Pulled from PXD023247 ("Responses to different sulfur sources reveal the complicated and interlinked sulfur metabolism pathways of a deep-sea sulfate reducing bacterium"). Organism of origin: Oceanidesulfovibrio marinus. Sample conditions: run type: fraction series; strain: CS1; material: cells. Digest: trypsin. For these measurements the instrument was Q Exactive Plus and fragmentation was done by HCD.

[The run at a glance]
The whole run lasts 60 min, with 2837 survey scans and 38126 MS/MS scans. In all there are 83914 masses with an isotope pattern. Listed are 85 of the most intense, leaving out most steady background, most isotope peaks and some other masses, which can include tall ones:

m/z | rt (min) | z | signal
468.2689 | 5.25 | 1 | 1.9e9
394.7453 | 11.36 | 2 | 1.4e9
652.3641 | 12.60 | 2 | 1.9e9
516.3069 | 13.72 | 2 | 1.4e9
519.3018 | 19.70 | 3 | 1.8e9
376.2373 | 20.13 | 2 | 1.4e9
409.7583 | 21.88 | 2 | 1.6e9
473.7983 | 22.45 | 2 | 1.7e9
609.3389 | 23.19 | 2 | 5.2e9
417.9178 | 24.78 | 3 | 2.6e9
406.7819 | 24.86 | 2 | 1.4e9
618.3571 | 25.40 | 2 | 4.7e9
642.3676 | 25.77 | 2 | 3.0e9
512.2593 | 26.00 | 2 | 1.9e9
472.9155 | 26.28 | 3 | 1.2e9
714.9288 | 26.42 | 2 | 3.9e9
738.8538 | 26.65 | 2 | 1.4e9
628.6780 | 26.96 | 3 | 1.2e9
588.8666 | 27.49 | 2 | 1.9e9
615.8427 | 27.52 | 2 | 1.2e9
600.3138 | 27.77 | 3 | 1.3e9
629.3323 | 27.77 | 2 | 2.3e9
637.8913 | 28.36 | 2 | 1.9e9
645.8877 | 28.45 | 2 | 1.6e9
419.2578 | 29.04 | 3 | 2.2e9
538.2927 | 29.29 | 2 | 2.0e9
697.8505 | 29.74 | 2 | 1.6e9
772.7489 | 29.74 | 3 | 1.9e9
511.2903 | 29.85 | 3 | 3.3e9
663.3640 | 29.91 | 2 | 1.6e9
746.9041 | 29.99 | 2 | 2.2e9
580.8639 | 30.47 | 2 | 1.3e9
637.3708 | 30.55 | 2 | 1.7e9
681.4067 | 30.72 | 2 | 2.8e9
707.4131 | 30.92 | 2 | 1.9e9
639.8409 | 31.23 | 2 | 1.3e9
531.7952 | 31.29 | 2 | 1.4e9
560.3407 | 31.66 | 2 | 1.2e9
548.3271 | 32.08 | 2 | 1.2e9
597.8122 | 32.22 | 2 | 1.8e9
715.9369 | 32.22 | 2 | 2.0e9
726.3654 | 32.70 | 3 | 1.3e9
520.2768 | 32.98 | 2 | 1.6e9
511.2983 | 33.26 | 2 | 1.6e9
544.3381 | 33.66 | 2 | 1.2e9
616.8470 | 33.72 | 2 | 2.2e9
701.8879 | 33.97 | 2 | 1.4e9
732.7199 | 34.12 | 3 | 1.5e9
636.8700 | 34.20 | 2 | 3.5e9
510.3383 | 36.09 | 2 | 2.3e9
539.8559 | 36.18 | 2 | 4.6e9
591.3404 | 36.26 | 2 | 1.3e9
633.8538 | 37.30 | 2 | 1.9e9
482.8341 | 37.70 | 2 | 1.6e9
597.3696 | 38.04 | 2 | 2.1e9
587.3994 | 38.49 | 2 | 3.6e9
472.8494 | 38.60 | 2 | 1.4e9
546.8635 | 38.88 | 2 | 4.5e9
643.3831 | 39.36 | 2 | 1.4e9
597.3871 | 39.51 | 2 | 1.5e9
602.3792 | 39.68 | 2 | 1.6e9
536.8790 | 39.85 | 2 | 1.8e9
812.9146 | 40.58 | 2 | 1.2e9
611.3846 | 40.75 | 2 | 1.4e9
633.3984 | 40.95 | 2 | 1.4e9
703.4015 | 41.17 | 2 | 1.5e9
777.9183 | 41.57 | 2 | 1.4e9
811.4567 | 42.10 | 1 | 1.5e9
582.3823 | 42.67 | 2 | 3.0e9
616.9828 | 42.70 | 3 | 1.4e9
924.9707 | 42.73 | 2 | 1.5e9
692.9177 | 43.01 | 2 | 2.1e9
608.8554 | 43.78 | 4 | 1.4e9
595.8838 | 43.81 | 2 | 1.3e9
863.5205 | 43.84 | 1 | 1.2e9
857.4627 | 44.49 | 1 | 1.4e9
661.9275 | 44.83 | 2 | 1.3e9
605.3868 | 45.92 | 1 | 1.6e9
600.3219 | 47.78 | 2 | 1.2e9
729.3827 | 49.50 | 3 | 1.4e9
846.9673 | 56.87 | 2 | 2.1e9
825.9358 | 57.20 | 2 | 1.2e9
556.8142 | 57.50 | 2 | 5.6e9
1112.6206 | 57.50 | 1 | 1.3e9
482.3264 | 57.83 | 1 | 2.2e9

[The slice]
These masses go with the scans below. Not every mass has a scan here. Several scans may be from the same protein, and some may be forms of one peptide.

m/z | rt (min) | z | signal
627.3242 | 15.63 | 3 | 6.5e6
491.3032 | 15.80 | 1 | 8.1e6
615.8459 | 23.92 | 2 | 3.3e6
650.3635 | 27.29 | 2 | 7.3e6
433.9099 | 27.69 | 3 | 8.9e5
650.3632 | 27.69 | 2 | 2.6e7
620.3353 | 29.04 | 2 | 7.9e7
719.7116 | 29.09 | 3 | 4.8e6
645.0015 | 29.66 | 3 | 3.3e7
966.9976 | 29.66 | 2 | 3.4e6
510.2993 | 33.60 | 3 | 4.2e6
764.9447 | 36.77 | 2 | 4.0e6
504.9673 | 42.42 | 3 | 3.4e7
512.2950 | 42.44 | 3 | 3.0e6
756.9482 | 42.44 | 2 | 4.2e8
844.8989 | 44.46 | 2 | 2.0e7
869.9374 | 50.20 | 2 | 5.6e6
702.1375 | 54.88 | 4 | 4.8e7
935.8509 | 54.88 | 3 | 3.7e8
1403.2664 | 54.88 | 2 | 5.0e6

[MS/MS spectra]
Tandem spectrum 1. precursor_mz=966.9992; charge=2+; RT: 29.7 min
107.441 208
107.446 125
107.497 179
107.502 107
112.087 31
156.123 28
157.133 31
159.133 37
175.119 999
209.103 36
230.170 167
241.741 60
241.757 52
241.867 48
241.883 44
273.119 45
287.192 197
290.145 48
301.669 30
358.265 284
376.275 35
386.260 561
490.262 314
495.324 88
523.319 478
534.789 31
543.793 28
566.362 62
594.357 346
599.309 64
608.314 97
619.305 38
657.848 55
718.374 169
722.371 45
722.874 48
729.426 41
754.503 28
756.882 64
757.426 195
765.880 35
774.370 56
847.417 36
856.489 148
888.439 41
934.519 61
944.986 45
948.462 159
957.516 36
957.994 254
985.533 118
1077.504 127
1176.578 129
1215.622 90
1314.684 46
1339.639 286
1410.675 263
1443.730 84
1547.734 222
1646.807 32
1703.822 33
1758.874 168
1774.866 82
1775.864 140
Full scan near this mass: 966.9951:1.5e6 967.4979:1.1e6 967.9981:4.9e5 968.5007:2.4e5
Matched peaks: y1 +R (175.12); y2 +D (290.15); y4 +SI (490.26); y5 +E (619.31); y6 +V (718.37); y7 +E (847.42); y8 +T (948.46); y9 +E (1077.50); y10 +V (1176.58); y11 +Y (1339.64); y12 +A (1410.68); y13 +H (1547.73); y13^2+ (774.37); y14 +V (1646.81); b1 +(+229.16)-G (287.19); b2 +V (386.26); b3 +H (523.32); b4 +A (594.36); b5 +Y (757.43); b6 +V (856.49); b7 +E (985.53); b8^2+ +T (543.79); b9 +E (1215.62); b9^2+ (608.31); b10 +V (1314.68); b10^2+ (657.85); b11 +E (1443.73); b11^2+ (722.37); b12^2+ +S (765.88); b14 +ID (1758.87); y2-NH3 (273.12); b8-H2O^2+ (534.79); b9-H2O^2+ (599.31); b12-H2O^2+ (756.88); a2 (358.27); a3 (495.32); a4 (566.36); a5 (729.43); p-H2O^2+ (957.99); int HA (209.10); imm R-NH3 (112.09); whole tag (230.17); b11^2+ iso1 (722.87)
Candidate: (+229.16)-GVHAYVETEVESIDR (0.99)
Protein: Pyridine nucleotide-disulfide oxidoreductase (E8L03_03750, A0ABX6NCM5)

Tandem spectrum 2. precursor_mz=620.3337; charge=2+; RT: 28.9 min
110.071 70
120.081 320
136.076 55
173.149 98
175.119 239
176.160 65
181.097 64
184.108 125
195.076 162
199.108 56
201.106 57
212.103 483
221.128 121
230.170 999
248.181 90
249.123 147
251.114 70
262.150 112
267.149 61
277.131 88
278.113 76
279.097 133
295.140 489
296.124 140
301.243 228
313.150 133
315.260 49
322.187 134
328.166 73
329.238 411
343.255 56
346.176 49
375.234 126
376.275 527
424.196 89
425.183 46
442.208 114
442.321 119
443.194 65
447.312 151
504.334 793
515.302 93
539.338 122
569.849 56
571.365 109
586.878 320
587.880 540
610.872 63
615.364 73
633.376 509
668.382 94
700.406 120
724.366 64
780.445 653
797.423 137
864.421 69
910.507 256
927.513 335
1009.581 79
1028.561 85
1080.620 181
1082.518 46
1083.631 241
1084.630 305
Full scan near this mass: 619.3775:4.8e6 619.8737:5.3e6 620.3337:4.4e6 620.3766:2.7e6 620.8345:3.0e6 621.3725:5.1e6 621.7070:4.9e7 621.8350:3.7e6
Matched peaks: y1 +K(+229.16) (376.28); y2 +A (447.31); y3 +G (504.33); y4 +E (633.38); y5 +F (780.45); y6 +F (927.51); y7 +T (1028.56); b2 +NP (212.10); b3 +T (313.15); y4-H2O (615.36); b2-NH3 (195.08); b3-H2O (295.14); b3-NH3 (296.12); b4-H2O (442.21); b4-NH3 (443.19); a2 (184.11); int PT-H2O (181.10); int PT (199.11); int TF-CO (221.13); int TF (249.12); int PTF-H2O (328.17); int PTF (346.18); imm F (120.08); whole tag (230.17)
Candidate: NPTFFEGAK(+229.16) (0.99)
Protein: Pyridine nucleotide-disulfide oxidoreductase (E8L03_03750, A0ABX6NCM5)

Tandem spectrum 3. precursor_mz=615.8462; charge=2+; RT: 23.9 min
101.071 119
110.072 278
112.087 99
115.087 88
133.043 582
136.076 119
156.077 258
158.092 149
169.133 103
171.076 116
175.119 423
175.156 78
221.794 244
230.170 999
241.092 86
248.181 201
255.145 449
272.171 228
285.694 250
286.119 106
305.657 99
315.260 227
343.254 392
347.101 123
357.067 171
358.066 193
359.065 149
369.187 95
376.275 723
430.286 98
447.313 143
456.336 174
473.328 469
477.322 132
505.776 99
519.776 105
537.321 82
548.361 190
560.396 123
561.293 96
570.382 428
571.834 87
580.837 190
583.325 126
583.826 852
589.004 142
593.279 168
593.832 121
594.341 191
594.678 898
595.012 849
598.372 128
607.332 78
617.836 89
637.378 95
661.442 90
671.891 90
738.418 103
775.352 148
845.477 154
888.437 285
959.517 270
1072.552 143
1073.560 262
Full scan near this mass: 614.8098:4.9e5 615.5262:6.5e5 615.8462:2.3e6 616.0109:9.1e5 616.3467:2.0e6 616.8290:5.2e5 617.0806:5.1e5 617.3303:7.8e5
Matched peaks: y1 +R (175.12); y2 +P (272.17); y7 (775.35); y8 +L (888.44); b1 +(+229.16)-I (343.25); b2 +L (456.34); b6 (845.48); b7 +N (959.52); y1-NH3 (158.09); y2-NH3 (255.15); y3-NH3 (369.19); a1 (315.26); p-NH3^2+ (607.33); imm R-NH3 (112.09); imm C(cam) (133.04); whole tag (230.17)
Candidate: (+229.16)-ILC(+57.02)TGANPR (0.98)
Protein: Pyridine nucleotide-disulfide oxidoreductase (E8L03_03750, A0ABX6NCM5)

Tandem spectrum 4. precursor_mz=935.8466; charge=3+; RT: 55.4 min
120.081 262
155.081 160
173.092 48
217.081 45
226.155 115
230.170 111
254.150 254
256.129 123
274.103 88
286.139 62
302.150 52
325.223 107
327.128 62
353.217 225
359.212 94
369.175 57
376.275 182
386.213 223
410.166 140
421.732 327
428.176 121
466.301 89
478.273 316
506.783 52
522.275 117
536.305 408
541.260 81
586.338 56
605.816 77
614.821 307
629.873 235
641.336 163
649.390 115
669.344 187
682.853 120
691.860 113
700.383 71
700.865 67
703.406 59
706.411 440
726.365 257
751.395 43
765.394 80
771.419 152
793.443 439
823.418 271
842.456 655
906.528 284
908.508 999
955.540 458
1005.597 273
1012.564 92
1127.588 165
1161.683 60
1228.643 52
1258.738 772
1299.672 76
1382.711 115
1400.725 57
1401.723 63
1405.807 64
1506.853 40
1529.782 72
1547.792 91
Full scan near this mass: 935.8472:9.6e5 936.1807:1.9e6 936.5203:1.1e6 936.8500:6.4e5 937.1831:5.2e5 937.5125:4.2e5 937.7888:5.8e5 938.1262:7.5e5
Matched peaks: y1 +K(+229.16) (376.28); y2 +C(+57.02) (536.31); y3 +I (649.39); y4 +G (706.41); y5 +S (793.44); y6 +L (906.53); y7 +V (1005.60); y9 +GV (1161.68); y10 +P (1258.74); y10^2+ (629.87); y11 +F (1405.81); y11^2+ (703.41); y12 +T (1506.85); b4 (586.34); b5 +N (700.38); b6 +A (771.42); b7 +A (842.46); b8 +I (955.54); b9 +G (1012.56); b10 +D (1127.59); b11 +T (1228.64); b12 +A (1299.67); b13 +T (1400.73); b14 +F (1547.79); b13-H2O (1382.71); b14-H2O (1529.78); int PG (155.08); int TA (173.09); int DT (217.08); int PGV (254.15); int GDT (274.10); int IGD (286.14); int FPG (302.15); int PGVV (353.22); int PGVVL (466.30); imm F (120.08); whole tag (230.17); b13 iso1 (1401.72)
Candidate: (+229.16)-VAGENAAIGDTATFPGVVLSGIC(+57.02)K(+229.16) (0.99)
Protein: Pyridine nucleotide-disulfide oxidoreductase (E8L03_03750, A0ABX6NCM5)

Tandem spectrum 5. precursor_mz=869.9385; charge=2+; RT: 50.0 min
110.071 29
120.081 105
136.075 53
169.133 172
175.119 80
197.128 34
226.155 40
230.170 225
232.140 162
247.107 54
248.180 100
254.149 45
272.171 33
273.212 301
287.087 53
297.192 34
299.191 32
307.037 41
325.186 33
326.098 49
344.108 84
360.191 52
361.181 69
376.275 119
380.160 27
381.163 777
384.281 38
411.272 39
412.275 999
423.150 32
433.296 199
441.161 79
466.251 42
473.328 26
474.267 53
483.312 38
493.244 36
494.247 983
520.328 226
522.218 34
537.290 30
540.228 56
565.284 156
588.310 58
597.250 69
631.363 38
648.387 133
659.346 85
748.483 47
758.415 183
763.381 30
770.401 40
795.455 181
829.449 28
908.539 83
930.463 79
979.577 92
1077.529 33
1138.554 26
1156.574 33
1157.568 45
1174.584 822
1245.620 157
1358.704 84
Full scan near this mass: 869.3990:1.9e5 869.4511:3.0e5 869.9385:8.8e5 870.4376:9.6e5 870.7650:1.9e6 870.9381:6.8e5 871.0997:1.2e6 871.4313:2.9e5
Matched peaks: y1 +R (175.12); y2 +G (232.14); y3 +E (361.18); y4 +L (474.27); y5 +N (588.31); y6 +A (659.35); y7 +V (758.42); y9 +GD (930.46); y10 +F (1077.53); y11 +P (1174.58); y12 +A (1245.62); y13 +L (1358.70); b1 +(+229.16)-C(+47.98) (381.16); b2 +L (494.25); b3 +A (565.28); y11-H2O (1156.57); a2 (466.25); a3 (537.29); imm F (120.08); whole tag (230.17); y11-H2O iso1 (1157.57)
Candidate: (+229.16)-C(+47.98)LAPFGDVANLEGR (0.90)
Protein: Pyridine nucleotide-disulfide oxidoreductase (E8L03_03750, A0ABX6NCM5)

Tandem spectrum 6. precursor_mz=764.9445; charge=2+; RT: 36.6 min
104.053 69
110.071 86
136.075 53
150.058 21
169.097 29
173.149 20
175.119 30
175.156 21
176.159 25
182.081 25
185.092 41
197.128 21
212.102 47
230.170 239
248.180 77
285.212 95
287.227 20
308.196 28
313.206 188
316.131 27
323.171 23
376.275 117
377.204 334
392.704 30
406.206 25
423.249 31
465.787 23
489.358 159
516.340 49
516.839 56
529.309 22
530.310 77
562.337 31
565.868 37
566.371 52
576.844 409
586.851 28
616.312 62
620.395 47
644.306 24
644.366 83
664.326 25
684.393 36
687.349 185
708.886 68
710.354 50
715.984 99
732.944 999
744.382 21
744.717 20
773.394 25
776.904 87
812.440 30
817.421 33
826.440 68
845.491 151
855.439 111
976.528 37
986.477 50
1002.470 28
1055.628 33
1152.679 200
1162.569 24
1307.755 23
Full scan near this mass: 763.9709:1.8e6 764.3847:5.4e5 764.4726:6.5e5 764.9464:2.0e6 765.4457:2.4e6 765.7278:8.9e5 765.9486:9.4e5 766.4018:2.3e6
Matched peaks: y1 +K(+229.16) (376.28); y2 +L (489.36); y6 (845.49); y6^2+ (423.25); y8 +PL (1055.63); y9 +P (1152.68); y9^2+ (576.84); b1 +(+229.16)-M(+15.99) (377.20); b4 +PPL (684.39); b4-CH4SO (620.40); b8-CH4SO (976.53); p-CH4SO^2+ (732.94); int PPL (308.20); imm M (104.05); whole tag (230.17)
Candidate: (+229.16)-M(+15.99)PPLPGSDLK(+229.16) (0.99)
Protein: Pyridine nucleotide-disulfide oxidoreductase (E8L03_03750, A0ABX6NCM5)

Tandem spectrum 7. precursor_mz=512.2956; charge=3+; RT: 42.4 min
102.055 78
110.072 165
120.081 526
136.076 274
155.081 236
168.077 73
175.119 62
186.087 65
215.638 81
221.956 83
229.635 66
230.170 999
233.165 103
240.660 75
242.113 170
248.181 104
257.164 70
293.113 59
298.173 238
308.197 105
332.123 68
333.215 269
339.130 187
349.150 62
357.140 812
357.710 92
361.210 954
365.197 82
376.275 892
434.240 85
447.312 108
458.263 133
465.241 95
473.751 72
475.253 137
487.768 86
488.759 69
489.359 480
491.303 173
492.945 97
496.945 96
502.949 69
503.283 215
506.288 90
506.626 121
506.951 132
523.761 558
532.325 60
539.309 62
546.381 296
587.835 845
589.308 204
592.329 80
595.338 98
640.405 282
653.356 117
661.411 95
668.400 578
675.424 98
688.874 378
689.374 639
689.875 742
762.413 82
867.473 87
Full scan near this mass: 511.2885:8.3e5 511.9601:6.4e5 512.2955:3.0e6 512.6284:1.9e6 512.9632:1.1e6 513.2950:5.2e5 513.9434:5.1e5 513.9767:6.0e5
Matched peaks: y1 +K(+229.16) (376.28); y2 +L (489.36); y6 (867.47); y6^2+ (434.24); y8^2+ +PL (539.31); y9^2+ +P (587.84); b1 +(+229.16)-M (361.21); b2 +P (458.26); b4 +PL (668.40); a1 (333.22); a4 (640.41); p-H2O^3+ (506.29); int PGS (242.11); int PPL (308.20); whole tag (230.17); p-H2O^3+ iso1 (506.63)
Candidate: (+229.16)-MPPLPGSDLK(+229.16) + a sodium ion in place of a proton (+21.982 Da) (site open) (0.90)
Protein: Pyridine nucleotide-disulfide oxidoreductase (E8L03_03750, A0ABX6NCM5)

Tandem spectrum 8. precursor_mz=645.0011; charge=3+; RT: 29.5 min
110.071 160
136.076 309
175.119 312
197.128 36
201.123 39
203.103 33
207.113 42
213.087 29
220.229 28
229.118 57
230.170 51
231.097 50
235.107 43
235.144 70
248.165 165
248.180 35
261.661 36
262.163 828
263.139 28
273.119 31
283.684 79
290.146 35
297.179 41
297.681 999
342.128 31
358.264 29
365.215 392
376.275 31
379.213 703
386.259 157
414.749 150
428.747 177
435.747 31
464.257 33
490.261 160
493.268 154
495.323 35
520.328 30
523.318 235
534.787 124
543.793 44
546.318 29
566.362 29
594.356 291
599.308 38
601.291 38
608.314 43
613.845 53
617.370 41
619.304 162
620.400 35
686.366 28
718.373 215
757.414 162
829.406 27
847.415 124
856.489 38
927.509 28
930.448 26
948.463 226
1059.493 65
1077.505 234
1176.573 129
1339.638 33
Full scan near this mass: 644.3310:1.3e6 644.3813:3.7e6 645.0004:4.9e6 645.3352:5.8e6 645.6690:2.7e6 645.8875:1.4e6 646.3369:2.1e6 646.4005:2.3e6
Same neutral mass as scan 1, at another charge and at about the same time. Shared peaks include scan 1's y4, y5, y6, y7, y8, y9, y10 and y11.
Matched peaks: y1 +R (175.12); y2 +D (290.15); y4 +SI (490.26); y5 +E (619.30); y6 +V (718.37); y7 +E (847.42); y8 +T (948.46); y9 +E (1077.51); y10 +V (1176.57); y11 +Y (1339.64); b2 +(+229.16)-GV (386.26); b3 +H (523.32); b3^2+ (262.16); b4 +A (594.36); b4^2+ (297.68); b5 +Y (757.41); b5^2+ (379.21); b6 +V (856.49); b6^2+ (428.75); b7^2+ +E (493.27); b8^2+ +T (543.79); b9^2+ +E (608.31); y2-NH3 (273.12); y5-H2O (601.29); y7-H2O (829.41); y8-H2O (930.45); y9-H2O (1059.49); b8-H2O^2+ (534.79); b9-H2O^2+ (599.31); a2 (358.26); a3 (495.32); a4 (566.36); int SI (201.12); int ET-CO (203.10); int AY-CO (207.11); int ET-H2O (213.09); int VE (229.12); int ET (231.10); int AY (235.11); int YV-CO (235.14); int YV (263.14); imm H (110.07); imm Y (136.08); whole tag (230.17)
Candidate: (+229.16)-GVHAYVETEVESIDR (0.99)
Protein: Pyridine nucleotide-disulfide oxidoreductase (E8L03_03750, A0ABX6NCM5)

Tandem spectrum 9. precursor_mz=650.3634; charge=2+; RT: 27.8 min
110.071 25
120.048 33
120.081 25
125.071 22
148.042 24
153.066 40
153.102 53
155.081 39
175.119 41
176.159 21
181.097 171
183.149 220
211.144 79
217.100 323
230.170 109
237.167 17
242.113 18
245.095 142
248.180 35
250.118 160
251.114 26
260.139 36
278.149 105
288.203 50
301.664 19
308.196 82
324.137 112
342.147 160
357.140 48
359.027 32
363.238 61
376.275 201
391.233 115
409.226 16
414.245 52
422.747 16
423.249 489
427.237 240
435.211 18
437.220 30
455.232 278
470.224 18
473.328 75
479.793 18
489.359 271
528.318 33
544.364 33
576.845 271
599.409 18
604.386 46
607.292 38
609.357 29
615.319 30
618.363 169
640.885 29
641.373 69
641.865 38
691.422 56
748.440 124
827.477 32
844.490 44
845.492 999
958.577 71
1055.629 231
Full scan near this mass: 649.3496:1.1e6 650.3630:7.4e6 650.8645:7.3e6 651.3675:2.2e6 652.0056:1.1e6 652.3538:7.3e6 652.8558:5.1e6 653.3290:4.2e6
Relative to scan 6, this peptide measures about 229.16 Da lighter. Shared peaks include that scan's y1, y2, y6, y6^2+, y8 and y9^2+. Shifted by that mass: that scan's b4 to 455.23.
Matched peaks: y1 +K(+229.16) (376.28); y2 +L (489.36); y3 +D (604.39); y4 +S (691.42); y5 +G (748.44); y6 +P (845.49); y6^2+ (423.25); y7 +L (958.58); y7^2+ (479.79); y8 +P (1055.63); y8^2+ (528.32); y9^2+ +P (576.85); b2 +M(+15.99)P (245.10); b3 +P (342.15); b4 +L (455.23); y6-H2O (827.48); y6-H2O^2+ (414.25); b2-CH4SO (181.10); b3-CH4SO (278.15); b3-H2O (324.14); b4-CH4SO (391.23); b4-H2O (437.22); a1 (120.05); a2 (217.10); a4 (427.24); p-CH4SO^2+ (618.36); int PG (155.08); int PL-CO (183.15); int PL (211.14); int PGS (242.11); int PPL (308.20); int PGSD (357.14); int PGSDL (470.22); whole tag (230.17)
Candidate: M(+15.99)PPLPGSDLK(+229.16) (0.99)
Protein: Pyridine nucleotide-disulfide oxidoreductase (E8L03_03750, A0ABX6NCM5)

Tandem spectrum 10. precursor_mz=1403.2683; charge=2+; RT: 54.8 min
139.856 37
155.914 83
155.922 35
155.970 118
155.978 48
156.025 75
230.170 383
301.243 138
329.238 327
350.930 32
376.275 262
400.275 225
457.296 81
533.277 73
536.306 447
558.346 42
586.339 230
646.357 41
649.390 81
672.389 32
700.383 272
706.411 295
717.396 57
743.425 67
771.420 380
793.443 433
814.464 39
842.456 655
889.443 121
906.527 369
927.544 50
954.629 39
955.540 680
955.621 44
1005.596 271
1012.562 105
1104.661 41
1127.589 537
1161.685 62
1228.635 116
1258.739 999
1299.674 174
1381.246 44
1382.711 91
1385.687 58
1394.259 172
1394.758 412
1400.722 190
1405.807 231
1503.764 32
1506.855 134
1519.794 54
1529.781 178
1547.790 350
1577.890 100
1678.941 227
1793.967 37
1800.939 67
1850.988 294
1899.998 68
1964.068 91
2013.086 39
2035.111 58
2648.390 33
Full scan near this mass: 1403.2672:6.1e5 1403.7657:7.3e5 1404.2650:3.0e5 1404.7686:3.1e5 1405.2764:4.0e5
Same neutral mass as scan 4, at another charge. Shared peaks include that scan's y4, y5, y6, y7, y9, y10, y11 and y12.
Matched peaks: y1 +K(+229.16) (376.28); y2 +C(+57.02) (536.31); y3 +I (649.39); y4 +G (706.41); y5 +S (793.44); y6 +L (906.53); y7 +V (1005.60); y8 +V (1104.66); y9 +G (1161.69); y10 +P (1258.74); y11 +F (1405.81); y12 +T (1506.86); y13 +A (1577.89); y14 +T (1678.94); y15 +D (1793.97); y16 +G (1850.99); y17 +I (1964.07); y18 +A (2035.11); b1 +(+229.16)-V (329.24); b2 +A (400.28); b3 +G (457.30); b4 +E (586.34); b5 +N (700.38); b6 +A (771.42); b7 +A (842.46); b8 +I (955.54); b9 +G (1012.56); b10 +D (1127.59); b11 +T (1228.64); b12 +A (1299.67); b13 +T (1400.72); b14 +F (1547.79); b17 +PGV (1800.94); b18 +V (1900.00); b19 +L (2013.09); b13-H2O (1382.71); b14-H2O (1529.78); a1 (301.24); a4 (558.35); a5 (672.39); a6 (743.43); a7 (814.46); a8 (927.54); a14 (1519.79); p-H2O^2+ (1394.26); p-NH3^2+ (1394.76); whole tag (230.17)
Candidate: (+229.16)-VAGENAAIGDTATFPGVVLSGIC(+57.02)K(+229.16) (0.99)
Protein: Pyridine nucleotide-disulfide oxidoreductase (E8L03_03750, A0ABX6NCM5)

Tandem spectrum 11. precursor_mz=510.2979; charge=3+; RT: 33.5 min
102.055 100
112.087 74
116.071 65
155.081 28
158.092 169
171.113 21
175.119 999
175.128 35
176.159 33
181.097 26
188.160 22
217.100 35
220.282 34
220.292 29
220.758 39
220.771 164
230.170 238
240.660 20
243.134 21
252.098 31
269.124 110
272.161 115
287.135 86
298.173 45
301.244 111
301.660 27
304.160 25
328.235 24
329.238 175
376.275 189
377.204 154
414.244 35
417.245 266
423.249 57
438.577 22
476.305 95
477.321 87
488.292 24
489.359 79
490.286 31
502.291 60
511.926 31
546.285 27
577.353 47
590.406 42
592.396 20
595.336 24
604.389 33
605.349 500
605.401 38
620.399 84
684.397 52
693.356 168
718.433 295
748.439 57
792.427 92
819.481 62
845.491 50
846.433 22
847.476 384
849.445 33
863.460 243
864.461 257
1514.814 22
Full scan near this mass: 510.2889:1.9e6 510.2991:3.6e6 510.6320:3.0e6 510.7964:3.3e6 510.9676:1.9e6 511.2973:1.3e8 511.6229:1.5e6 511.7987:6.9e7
The same neutral mass as scan 6, at another charge, but 3 min earlier. Shared peaks include that scan's b1, b4, y1, y2, y6 and y6^2+.
Matched peaks: y1 +K(+229.16) (376.28); y2 +L (489.36); y3 +D (604.39); y5 +GS (748.44); y6 +P (845.49); y6^2+ (423.25); b1 +(+229.16)-M(+15.99) (377.20); b4 +PPL (684.40); y6-H2O^2+ (414.24); b4-CH4SO (620.40); whole tag (230.17)
Candidate: (+229.16)-M(+15.99)PPLPGSDLK(+229.16) (0.90)
Protein: Pyridine nucleotide-disulfide oxidoreductase (E8L03_03750, A0ABX6NCM5)

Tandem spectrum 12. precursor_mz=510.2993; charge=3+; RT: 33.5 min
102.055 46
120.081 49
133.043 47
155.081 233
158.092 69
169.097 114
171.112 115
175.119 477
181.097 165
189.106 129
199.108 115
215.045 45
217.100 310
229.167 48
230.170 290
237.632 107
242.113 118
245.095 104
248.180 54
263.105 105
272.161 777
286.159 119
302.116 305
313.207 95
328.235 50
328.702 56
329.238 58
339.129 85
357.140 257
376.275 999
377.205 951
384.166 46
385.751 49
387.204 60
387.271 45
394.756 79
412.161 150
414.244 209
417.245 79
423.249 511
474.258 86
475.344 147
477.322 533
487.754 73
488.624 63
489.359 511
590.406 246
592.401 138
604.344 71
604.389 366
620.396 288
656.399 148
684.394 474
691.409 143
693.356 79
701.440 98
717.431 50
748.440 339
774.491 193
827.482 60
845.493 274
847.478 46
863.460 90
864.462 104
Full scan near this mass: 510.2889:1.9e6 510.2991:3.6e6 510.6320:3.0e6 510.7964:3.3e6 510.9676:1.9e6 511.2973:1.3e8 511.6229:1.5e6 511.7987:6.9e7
The same neutral mass as scan 6, at another charge, but 3 min earlier. Recurring here: scan 6's b1, b4, y1, y2, y6 and y6^2+.
Matched peaks: y1 +K(+229.16) (376.28); y2 +L (489.36); y3 +D (604.39); y5 +GS (748.44); y6 +P (845.49); y6^2+ (423.25); b1 +(+229.16)-M(+15.99) (377.21); b2 +P (474.26); b4 +PL (684.39); y6-H2O (827.48); y6-H2O^2+ (414.24); b4-CH4SO (620.40); a4 (656.40); int PGS (242.11); int PGSD (357.14); whole tag (230.17)
Candidate: (+229.16)-M(+15.99)PPLPGSDLK(+229.16) (0.99)
Protein: Pyridine nucleotide-disulfide oxidoreductase (E8L03_03750, A0ABX6NCM5)

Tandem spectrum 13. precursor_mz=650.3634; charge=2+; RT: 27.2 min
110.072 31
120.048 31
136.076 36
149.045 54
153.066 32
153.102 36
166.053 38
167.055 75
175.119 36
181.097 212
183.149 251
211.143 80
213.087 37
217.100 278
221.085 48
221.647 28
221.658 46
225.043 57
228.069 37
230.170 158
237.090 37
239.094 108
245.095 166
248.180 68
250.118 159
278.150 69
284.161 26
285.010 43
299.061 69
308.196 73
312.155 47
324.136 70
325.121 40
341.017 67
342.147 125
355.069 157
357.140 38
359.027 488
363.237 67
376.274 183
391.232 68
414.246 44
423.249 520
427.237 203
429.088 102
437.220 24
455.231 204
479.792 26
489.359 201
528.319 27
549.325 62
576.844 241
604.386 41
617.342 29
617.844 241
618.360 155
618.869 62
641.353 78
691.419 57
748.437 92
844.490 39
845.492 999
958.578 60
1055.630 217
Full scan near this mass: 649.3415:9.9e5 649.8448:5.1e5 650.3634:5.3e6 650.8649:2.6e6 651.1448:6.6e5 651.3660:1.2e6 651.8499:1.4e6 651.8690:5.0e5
The same precursor as scan 9. Recurring here: scan 9's y5, y6, y6^2+, y7, y7^2+, y8, y8^2+ and y9^2+.
Matched peaks: y1 +K(+229.16) (376.27); y2 +L (489.36); y3 +D (604.39); y4 +S (691.42); y5 +G (748.44); y6 +P (845.49); y6^2+ (423.25); y7 +L (958.58); y7^2+ (479.79); y8 +P (1055.63); y8^2+ (528.32); y9^2+ +P (576.84); b2 +M(+15.99)P (245.10); b3 +P (342.15); b4 +L (455.23); y6-H2O^2+ (414.25); b2-CH4SO (181.10); b3-CH4SO (278.15); b3-H2O (324.14); b4-CH4SO (391.23); b4-H2O (437.22); a1 (120.05); a2 (217.10); a4 (427.24); p-CH4SO^2+ (618.36); p-H2O^2+ (641.35); int PL-CO (183.15); int PL (211.14); int PPL (308.20); int PGSD (357.14); whole tag (230.17)
Candidate: M(+15.99)PPLPGSDLK(+229.16) (0.99)
Protein: Pyridine nucleotide-disulfide oxidoreductase (E8L03_03750, A0ABX6NCM5)

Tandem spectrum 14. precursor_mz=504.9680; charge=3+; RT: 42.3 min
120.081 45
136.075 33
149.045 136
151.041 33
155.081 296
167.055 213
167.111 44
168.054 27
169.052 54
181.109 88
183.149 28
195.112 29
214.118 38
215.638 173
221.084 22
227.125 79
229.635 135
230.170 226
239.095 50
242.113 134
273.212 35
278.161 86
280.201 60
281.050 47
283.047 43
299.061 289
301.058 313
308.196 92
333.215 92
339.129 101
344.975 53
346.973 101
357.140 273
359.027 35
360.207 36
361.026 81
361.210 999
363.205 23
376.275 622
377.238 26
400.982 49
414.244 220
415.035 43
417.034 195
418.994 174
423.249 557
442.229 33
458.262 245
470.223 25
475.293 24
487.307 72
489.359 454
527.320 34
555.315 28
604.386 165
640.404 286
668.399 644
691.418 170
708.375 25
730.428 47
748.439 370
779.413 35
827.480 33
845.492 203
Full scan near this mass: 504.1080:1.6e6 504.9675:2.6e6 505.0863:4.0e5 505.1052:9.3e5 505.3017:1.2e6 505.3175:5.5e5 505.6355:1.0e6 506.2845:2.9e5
Against scan 11, this peptide measures about 15.99 Da lighter. Shared peaks include scan 11's y1, y2, y3, y5, y6 and y6^2+. Moved by the same mass: that scan's b1 to 361.21, b4 to 668.40.
Matched peaks: y1 +K(+229.16) (376.28); y2 +L (489.36); y3 +D (604.39); y4 +S (691.42); y5 +G (748.44); y6 +P (845.49); y6^2+ (423.25); b1 +(+229.16)-M (361.21); b2 +P (458.26); b3 +P (555.32); b4 +L (668.40); y5-H2O (730.43); y6-H2O (827.48); y6-H2O^2+ (414.24); a1 (333.22); a3 (527.32); a4 (640.40); int PG (155.08); int PP (195.11); int PGS (242.11); int PPL (308.20); int PGSD (357.14); int PGSDL (470.22); whole tag (230.17)
Candidate: (+229.16)-MPPLPGSDLK(+229.16) (0.99)
Protein: Pyridine nucleotide-disulfide oxidoreductase (E8L03_03750, A0ABX6NCM5)

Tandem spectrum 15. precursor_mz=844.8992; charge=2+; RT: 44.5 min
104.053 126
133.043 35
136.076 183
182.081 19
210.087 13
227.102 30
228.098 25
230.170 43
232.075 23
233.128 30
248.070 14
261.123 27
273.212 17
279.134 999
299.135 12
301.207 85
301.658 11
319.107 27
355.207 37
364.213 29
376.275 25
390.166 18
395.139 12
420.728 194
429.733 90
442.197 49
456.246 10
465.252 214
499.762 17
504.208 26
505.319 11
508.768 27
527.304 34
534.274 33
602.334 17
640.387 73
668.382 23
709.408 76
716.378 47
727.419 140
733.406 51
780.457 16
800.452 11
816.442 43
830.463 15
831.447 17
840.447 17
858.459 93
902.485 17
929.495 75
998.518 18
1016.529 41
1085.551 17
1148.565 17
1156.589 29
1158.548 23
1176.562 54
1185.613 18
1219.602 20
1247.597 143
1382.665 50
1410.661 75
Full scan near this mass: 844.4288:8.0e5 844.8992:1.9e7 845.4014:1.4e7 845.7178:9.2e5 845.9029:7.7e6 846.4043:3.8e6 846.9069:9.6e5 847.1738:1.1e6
Matched peaks: y1 +Y (182.08); y2 +P (279.13); y3 +Y (442.20); b1 +(+229.16)-A (301.21); b3 +PE (527.30); b4 +L (640.39); b5 +S (727.42); b6 +M (858.46); b7 +A (929.50); b8 +S (1016.53); b9 +C(+57.02) (1176.56); b10 +A (1247.60); b11 +Y (1410.66); y2-H2O (261.12); b5-H2O (709.41); b6-H2O (840.45); b8-H2O (998.52); b9-H2O (1158.55); a1 (273.21); a6 (830.46); a9 (1148.57); a10 (1219.60); a11 (1382.67); int PE (227.10); int C(+57.02)A (232.08); int SC(+57.02) (248.07); int ASC(+57.02) (319.11); int C(+57.02)AY (395.14); imm M (104.05); imm C(cam) (133.04); imm Y (136.08); whole tag (230.17)
Candidate: (+229.16)-APELSMASC(+57.02)AYPY (0.99)
Protein: Pyridine nucleotide-disulfide oxidoreductase (E8L03_03750, A0ABX6NCM5)

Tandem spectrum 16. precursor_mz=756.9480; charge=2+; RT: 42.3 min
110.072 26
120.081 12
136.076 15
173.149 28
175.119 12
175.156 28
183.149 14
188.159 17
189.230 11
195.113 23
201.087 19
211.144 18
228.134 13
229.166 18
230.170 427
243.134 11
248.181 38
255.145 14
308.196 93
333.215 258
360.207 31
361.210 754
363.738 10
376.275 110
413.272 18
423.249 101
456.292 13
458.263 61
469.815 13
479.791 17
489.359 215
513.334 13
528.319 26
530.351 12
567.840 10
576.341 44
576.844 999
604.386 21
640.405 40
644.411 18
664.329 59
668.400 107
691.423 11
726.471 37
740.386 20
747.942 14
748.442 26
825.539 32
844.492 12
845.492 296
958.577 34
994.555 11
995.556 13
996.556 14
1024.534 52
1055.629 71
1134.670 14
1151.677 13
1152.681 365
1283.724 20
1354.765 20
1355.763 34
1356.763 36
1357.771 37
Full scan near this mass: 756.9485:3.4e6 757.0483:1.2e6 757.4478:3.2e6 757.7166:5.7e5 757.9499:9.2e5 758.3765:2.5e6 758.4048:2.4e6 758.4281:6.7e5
Same neutral mass as scan 14, in a different charge state and at about the same time. Shared peaks include that scan's b4, y1, y2, y3, y4, y5, y6 and y6^2+.
Matched peaks: y1 +K(+229.16) (376.28); y2 +L (489.36); y3 +D (604.39); y4 +S (691.42); y5 +G (748.44); y6 +P (845.49); y6^2+ (423.25); y7 +L (958.58); y7^2+ (479.79); y8 +P (1055.63); y8^2+ (528.32); y9 +P (1152.68); y9^2+ (576.84); b1 +(+229.16)-M (361.21); b2 +P (458.26); b4 +PL (668.40); b8 (1024.53); y9-H2O (1134.67); y9-H2O^2+ (567.84); a1 (333.22); a4 (640.41); p-H2O^2+ (747.94); int PL-CO (183.15); int PP (195.11); int PL (211.14); int PPL (308.20); whole tag (230.17)
Candidate: (+229.16)-MPPLPGSDLK(+229.16) (0.99)
Protein: Pyridine nucleotide-disulfide oxidoreductase (E8L03_03750, A0ABX6NCM5)

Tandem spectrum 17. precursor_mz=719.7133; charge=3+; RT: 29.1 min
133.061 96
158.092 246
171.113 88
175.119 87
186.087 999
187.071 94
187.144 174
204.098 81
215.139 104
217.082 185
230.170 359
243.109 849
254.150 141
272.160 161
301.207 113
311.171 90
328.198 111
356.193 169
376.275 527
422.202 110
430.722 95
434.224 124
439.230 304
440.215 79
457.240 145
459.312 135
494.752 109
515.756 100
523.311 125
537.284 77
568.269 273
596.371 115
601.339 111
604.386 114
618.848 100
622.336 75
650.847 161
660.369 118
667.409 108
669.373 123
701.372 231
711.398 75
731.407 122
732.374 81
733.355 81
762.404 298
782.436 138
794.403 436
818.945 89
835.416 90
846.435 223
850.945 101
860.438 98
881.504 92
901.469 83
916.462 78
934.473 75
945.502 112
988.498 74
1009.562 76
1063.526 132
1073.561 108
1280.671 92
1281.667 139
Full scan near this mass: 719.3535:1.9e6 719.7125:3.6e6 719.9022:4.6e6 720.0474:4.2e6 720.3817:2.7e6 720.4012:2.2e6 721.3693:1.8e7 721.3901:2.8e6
Matched peaks: y1 +K(+229.16) (376.28); y2 +M(+15.99) (523.31); y3 +H (660.37); y4 +A (731.41); y5 +D (846.44); y6 +V (945.50); y7 +Q (1073.56); y7^2+ (537.28); y9^2+ +GI (622.34); y10^2+ +G (650.85); y11^2+ +T (701.37); y13^2+ +GE (794.40); y14^2+ +I (850.95); y15^2+ +T (901.47); b2 +NA (186.09); b3 +G (243.11); b4 +L (356.19); b5 +T (457.24); y2-CH4SO (459.31); y3-CH4SO (596.37); y4-CH4SO (667.41); y5-CH4SO (782.44); y6-CH4SO (881.50); y7-CH4SO (1009.56); y10-CH4SO^2+ (618.85); y11-CH4SO^2+ (669.37); y13-CH4SO^2+ (762.40); y14-CH4SO^2+ (818.95); b5-H2O (439.23); b5-NH3 (440.22); a2 (158.09); a4 (328.20); int GL (171.11); int GE (187.07); int LT-CO (187.14); int LT (215.14); int GLT-H2O (254.15); int GLT (272.16); whole tag (230.17)
Candidate: NAGLTIGETGGIQVDAHM(+15.99)K(+229.16) (0.99)
Protein: Pyridine nucleotide-disulfide oxidoreductase (E8L03_03750, A0ABX6NCM5)

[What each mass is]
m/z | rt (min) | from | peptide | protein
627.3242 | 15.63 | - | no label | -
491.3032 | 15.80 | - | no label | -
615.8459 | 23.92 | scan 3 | (+229.16)-ILC(+57.02)TGANPR | Pyridine nucleotide-disulfide oxidoreductase (A0ABX6NCM5)
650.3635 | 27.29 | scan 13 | M(+15.99)PPLPGSDLK(+229.16) | Pyridine nucleotide-disulfide oxidoreductase (A0ABX6NCM5)
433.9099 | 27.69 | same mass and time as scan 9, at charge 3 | M(+15.99)PPLPGSDLK(+229.16) | Pyridine nucleotide-disulfide oxidoreductase (A0ABX6NCM5)
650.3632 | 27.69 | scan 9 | M(+15.99)PPLPGSDLK(+229.16) | Pyridine nucleotide-disulfide oxidoreductase (A0ABX6NCM5)
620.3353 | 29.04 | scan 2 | NPTFFEGAK(+229.16) | Pyridine nucleotide-disulfide oxidoreductase (A0ABX6NCM5)
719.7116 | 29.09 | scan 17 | NAGLTIGETGGIQVDAHM(+15.99)K(+229.16) | Pyridine nucleotide-disulfide oxidoreductase (A0ABX6NCM5)
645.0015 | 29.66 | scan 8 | (+229.16)-GVHAYVETEVESIDR | Pyridine nucleotide-disulfide oxidoreductase (A0ABX6NCM5)
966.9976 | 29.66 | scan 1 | (+229.16)-GVHAYVETEVESIDR | Pyridine nucleotide-disulfide oxidoreductase (A0ABX6NCM5)
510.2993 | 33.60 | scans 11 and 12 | (+229.16)-M(+15.99)PPLPGSDLK(+229.16) | Pyridine nucleotide-disulfide oxidoreductase (A0ABX6NCM5)
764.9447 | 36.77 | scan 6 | (+229.16)-M(+15.99)PPLPGSDLK(+229.16) | Pyridine nucleotide-disulfide oxidoreductase (A0ABX6NCM5)
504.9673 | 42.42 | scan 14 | (+229.16)-MPPLPGSDLK(+229.16) | Pyridine nucleotide-disulfide oxidoreductase (A0ABX6NCM5)
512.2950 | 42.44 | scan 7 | (+229.16)-MPPLPGSDLK(+229.16) plus a sodium ion in place of a proton (+21.982 Da), site not determined | Pyridine nucleotide-disulfide oxidoreductase (A0ABX6NCM5)
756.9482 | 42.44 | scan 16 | (+229.16)-MPPLPGSDLK(+229.16) | Pyridine nucleotide-disulfide oxidoreductase (A0ABX6NCM5)
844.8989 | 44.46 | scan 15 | (+229.16)-APELSMASC(+57.02)AYPY | Pyridine nucleotide-disulfide oxidoreductase (A0ABX6NCM5)
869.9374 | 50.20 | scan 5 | (+229.16)-C(+47.98)LAPFGDVANLEGR | Pyridine nucleotide-disulfide oxidoreductase (A0ABX6NCM5)
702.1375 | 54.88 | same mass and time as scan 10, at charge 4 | (+229.16)-VAGENAAIGDTATFPGVVLSGIC(+57.02)K(+229.16) | Pyridine nucleotide-disulfide oxidoreductase (A0ABX6NCM5)
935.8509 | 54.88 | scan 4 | (+229.16)-VAGENAAIGDTATFPGVVLSGIC(+57.02)K(+229.16) | Pyridine nucleotide-disulfide oxidoreductase (A0ABX6NCM5)
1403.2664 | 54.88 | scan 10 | (+229.16)-VAGENAAIGDTATFPGVVLSGIC(+57.02)K(+229.16) | Pyridine nucleotide-disulfide oxidoreductase (A0ABX6NCM5)

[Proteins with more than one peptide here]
- Scans 1, 2, 3, 4, 5, 6, 7, 8, 9, 10, 11, 12, 13, 14, 15, 16 and 17: 8 peptides of Pyridine nucleotide-disulfide oxidoreductase (E8L03_03750, A0ABX6NCM5). These scans cover residues 37-49, 71-94, 118-136, 264-282 and 306-343 of its 564 residues.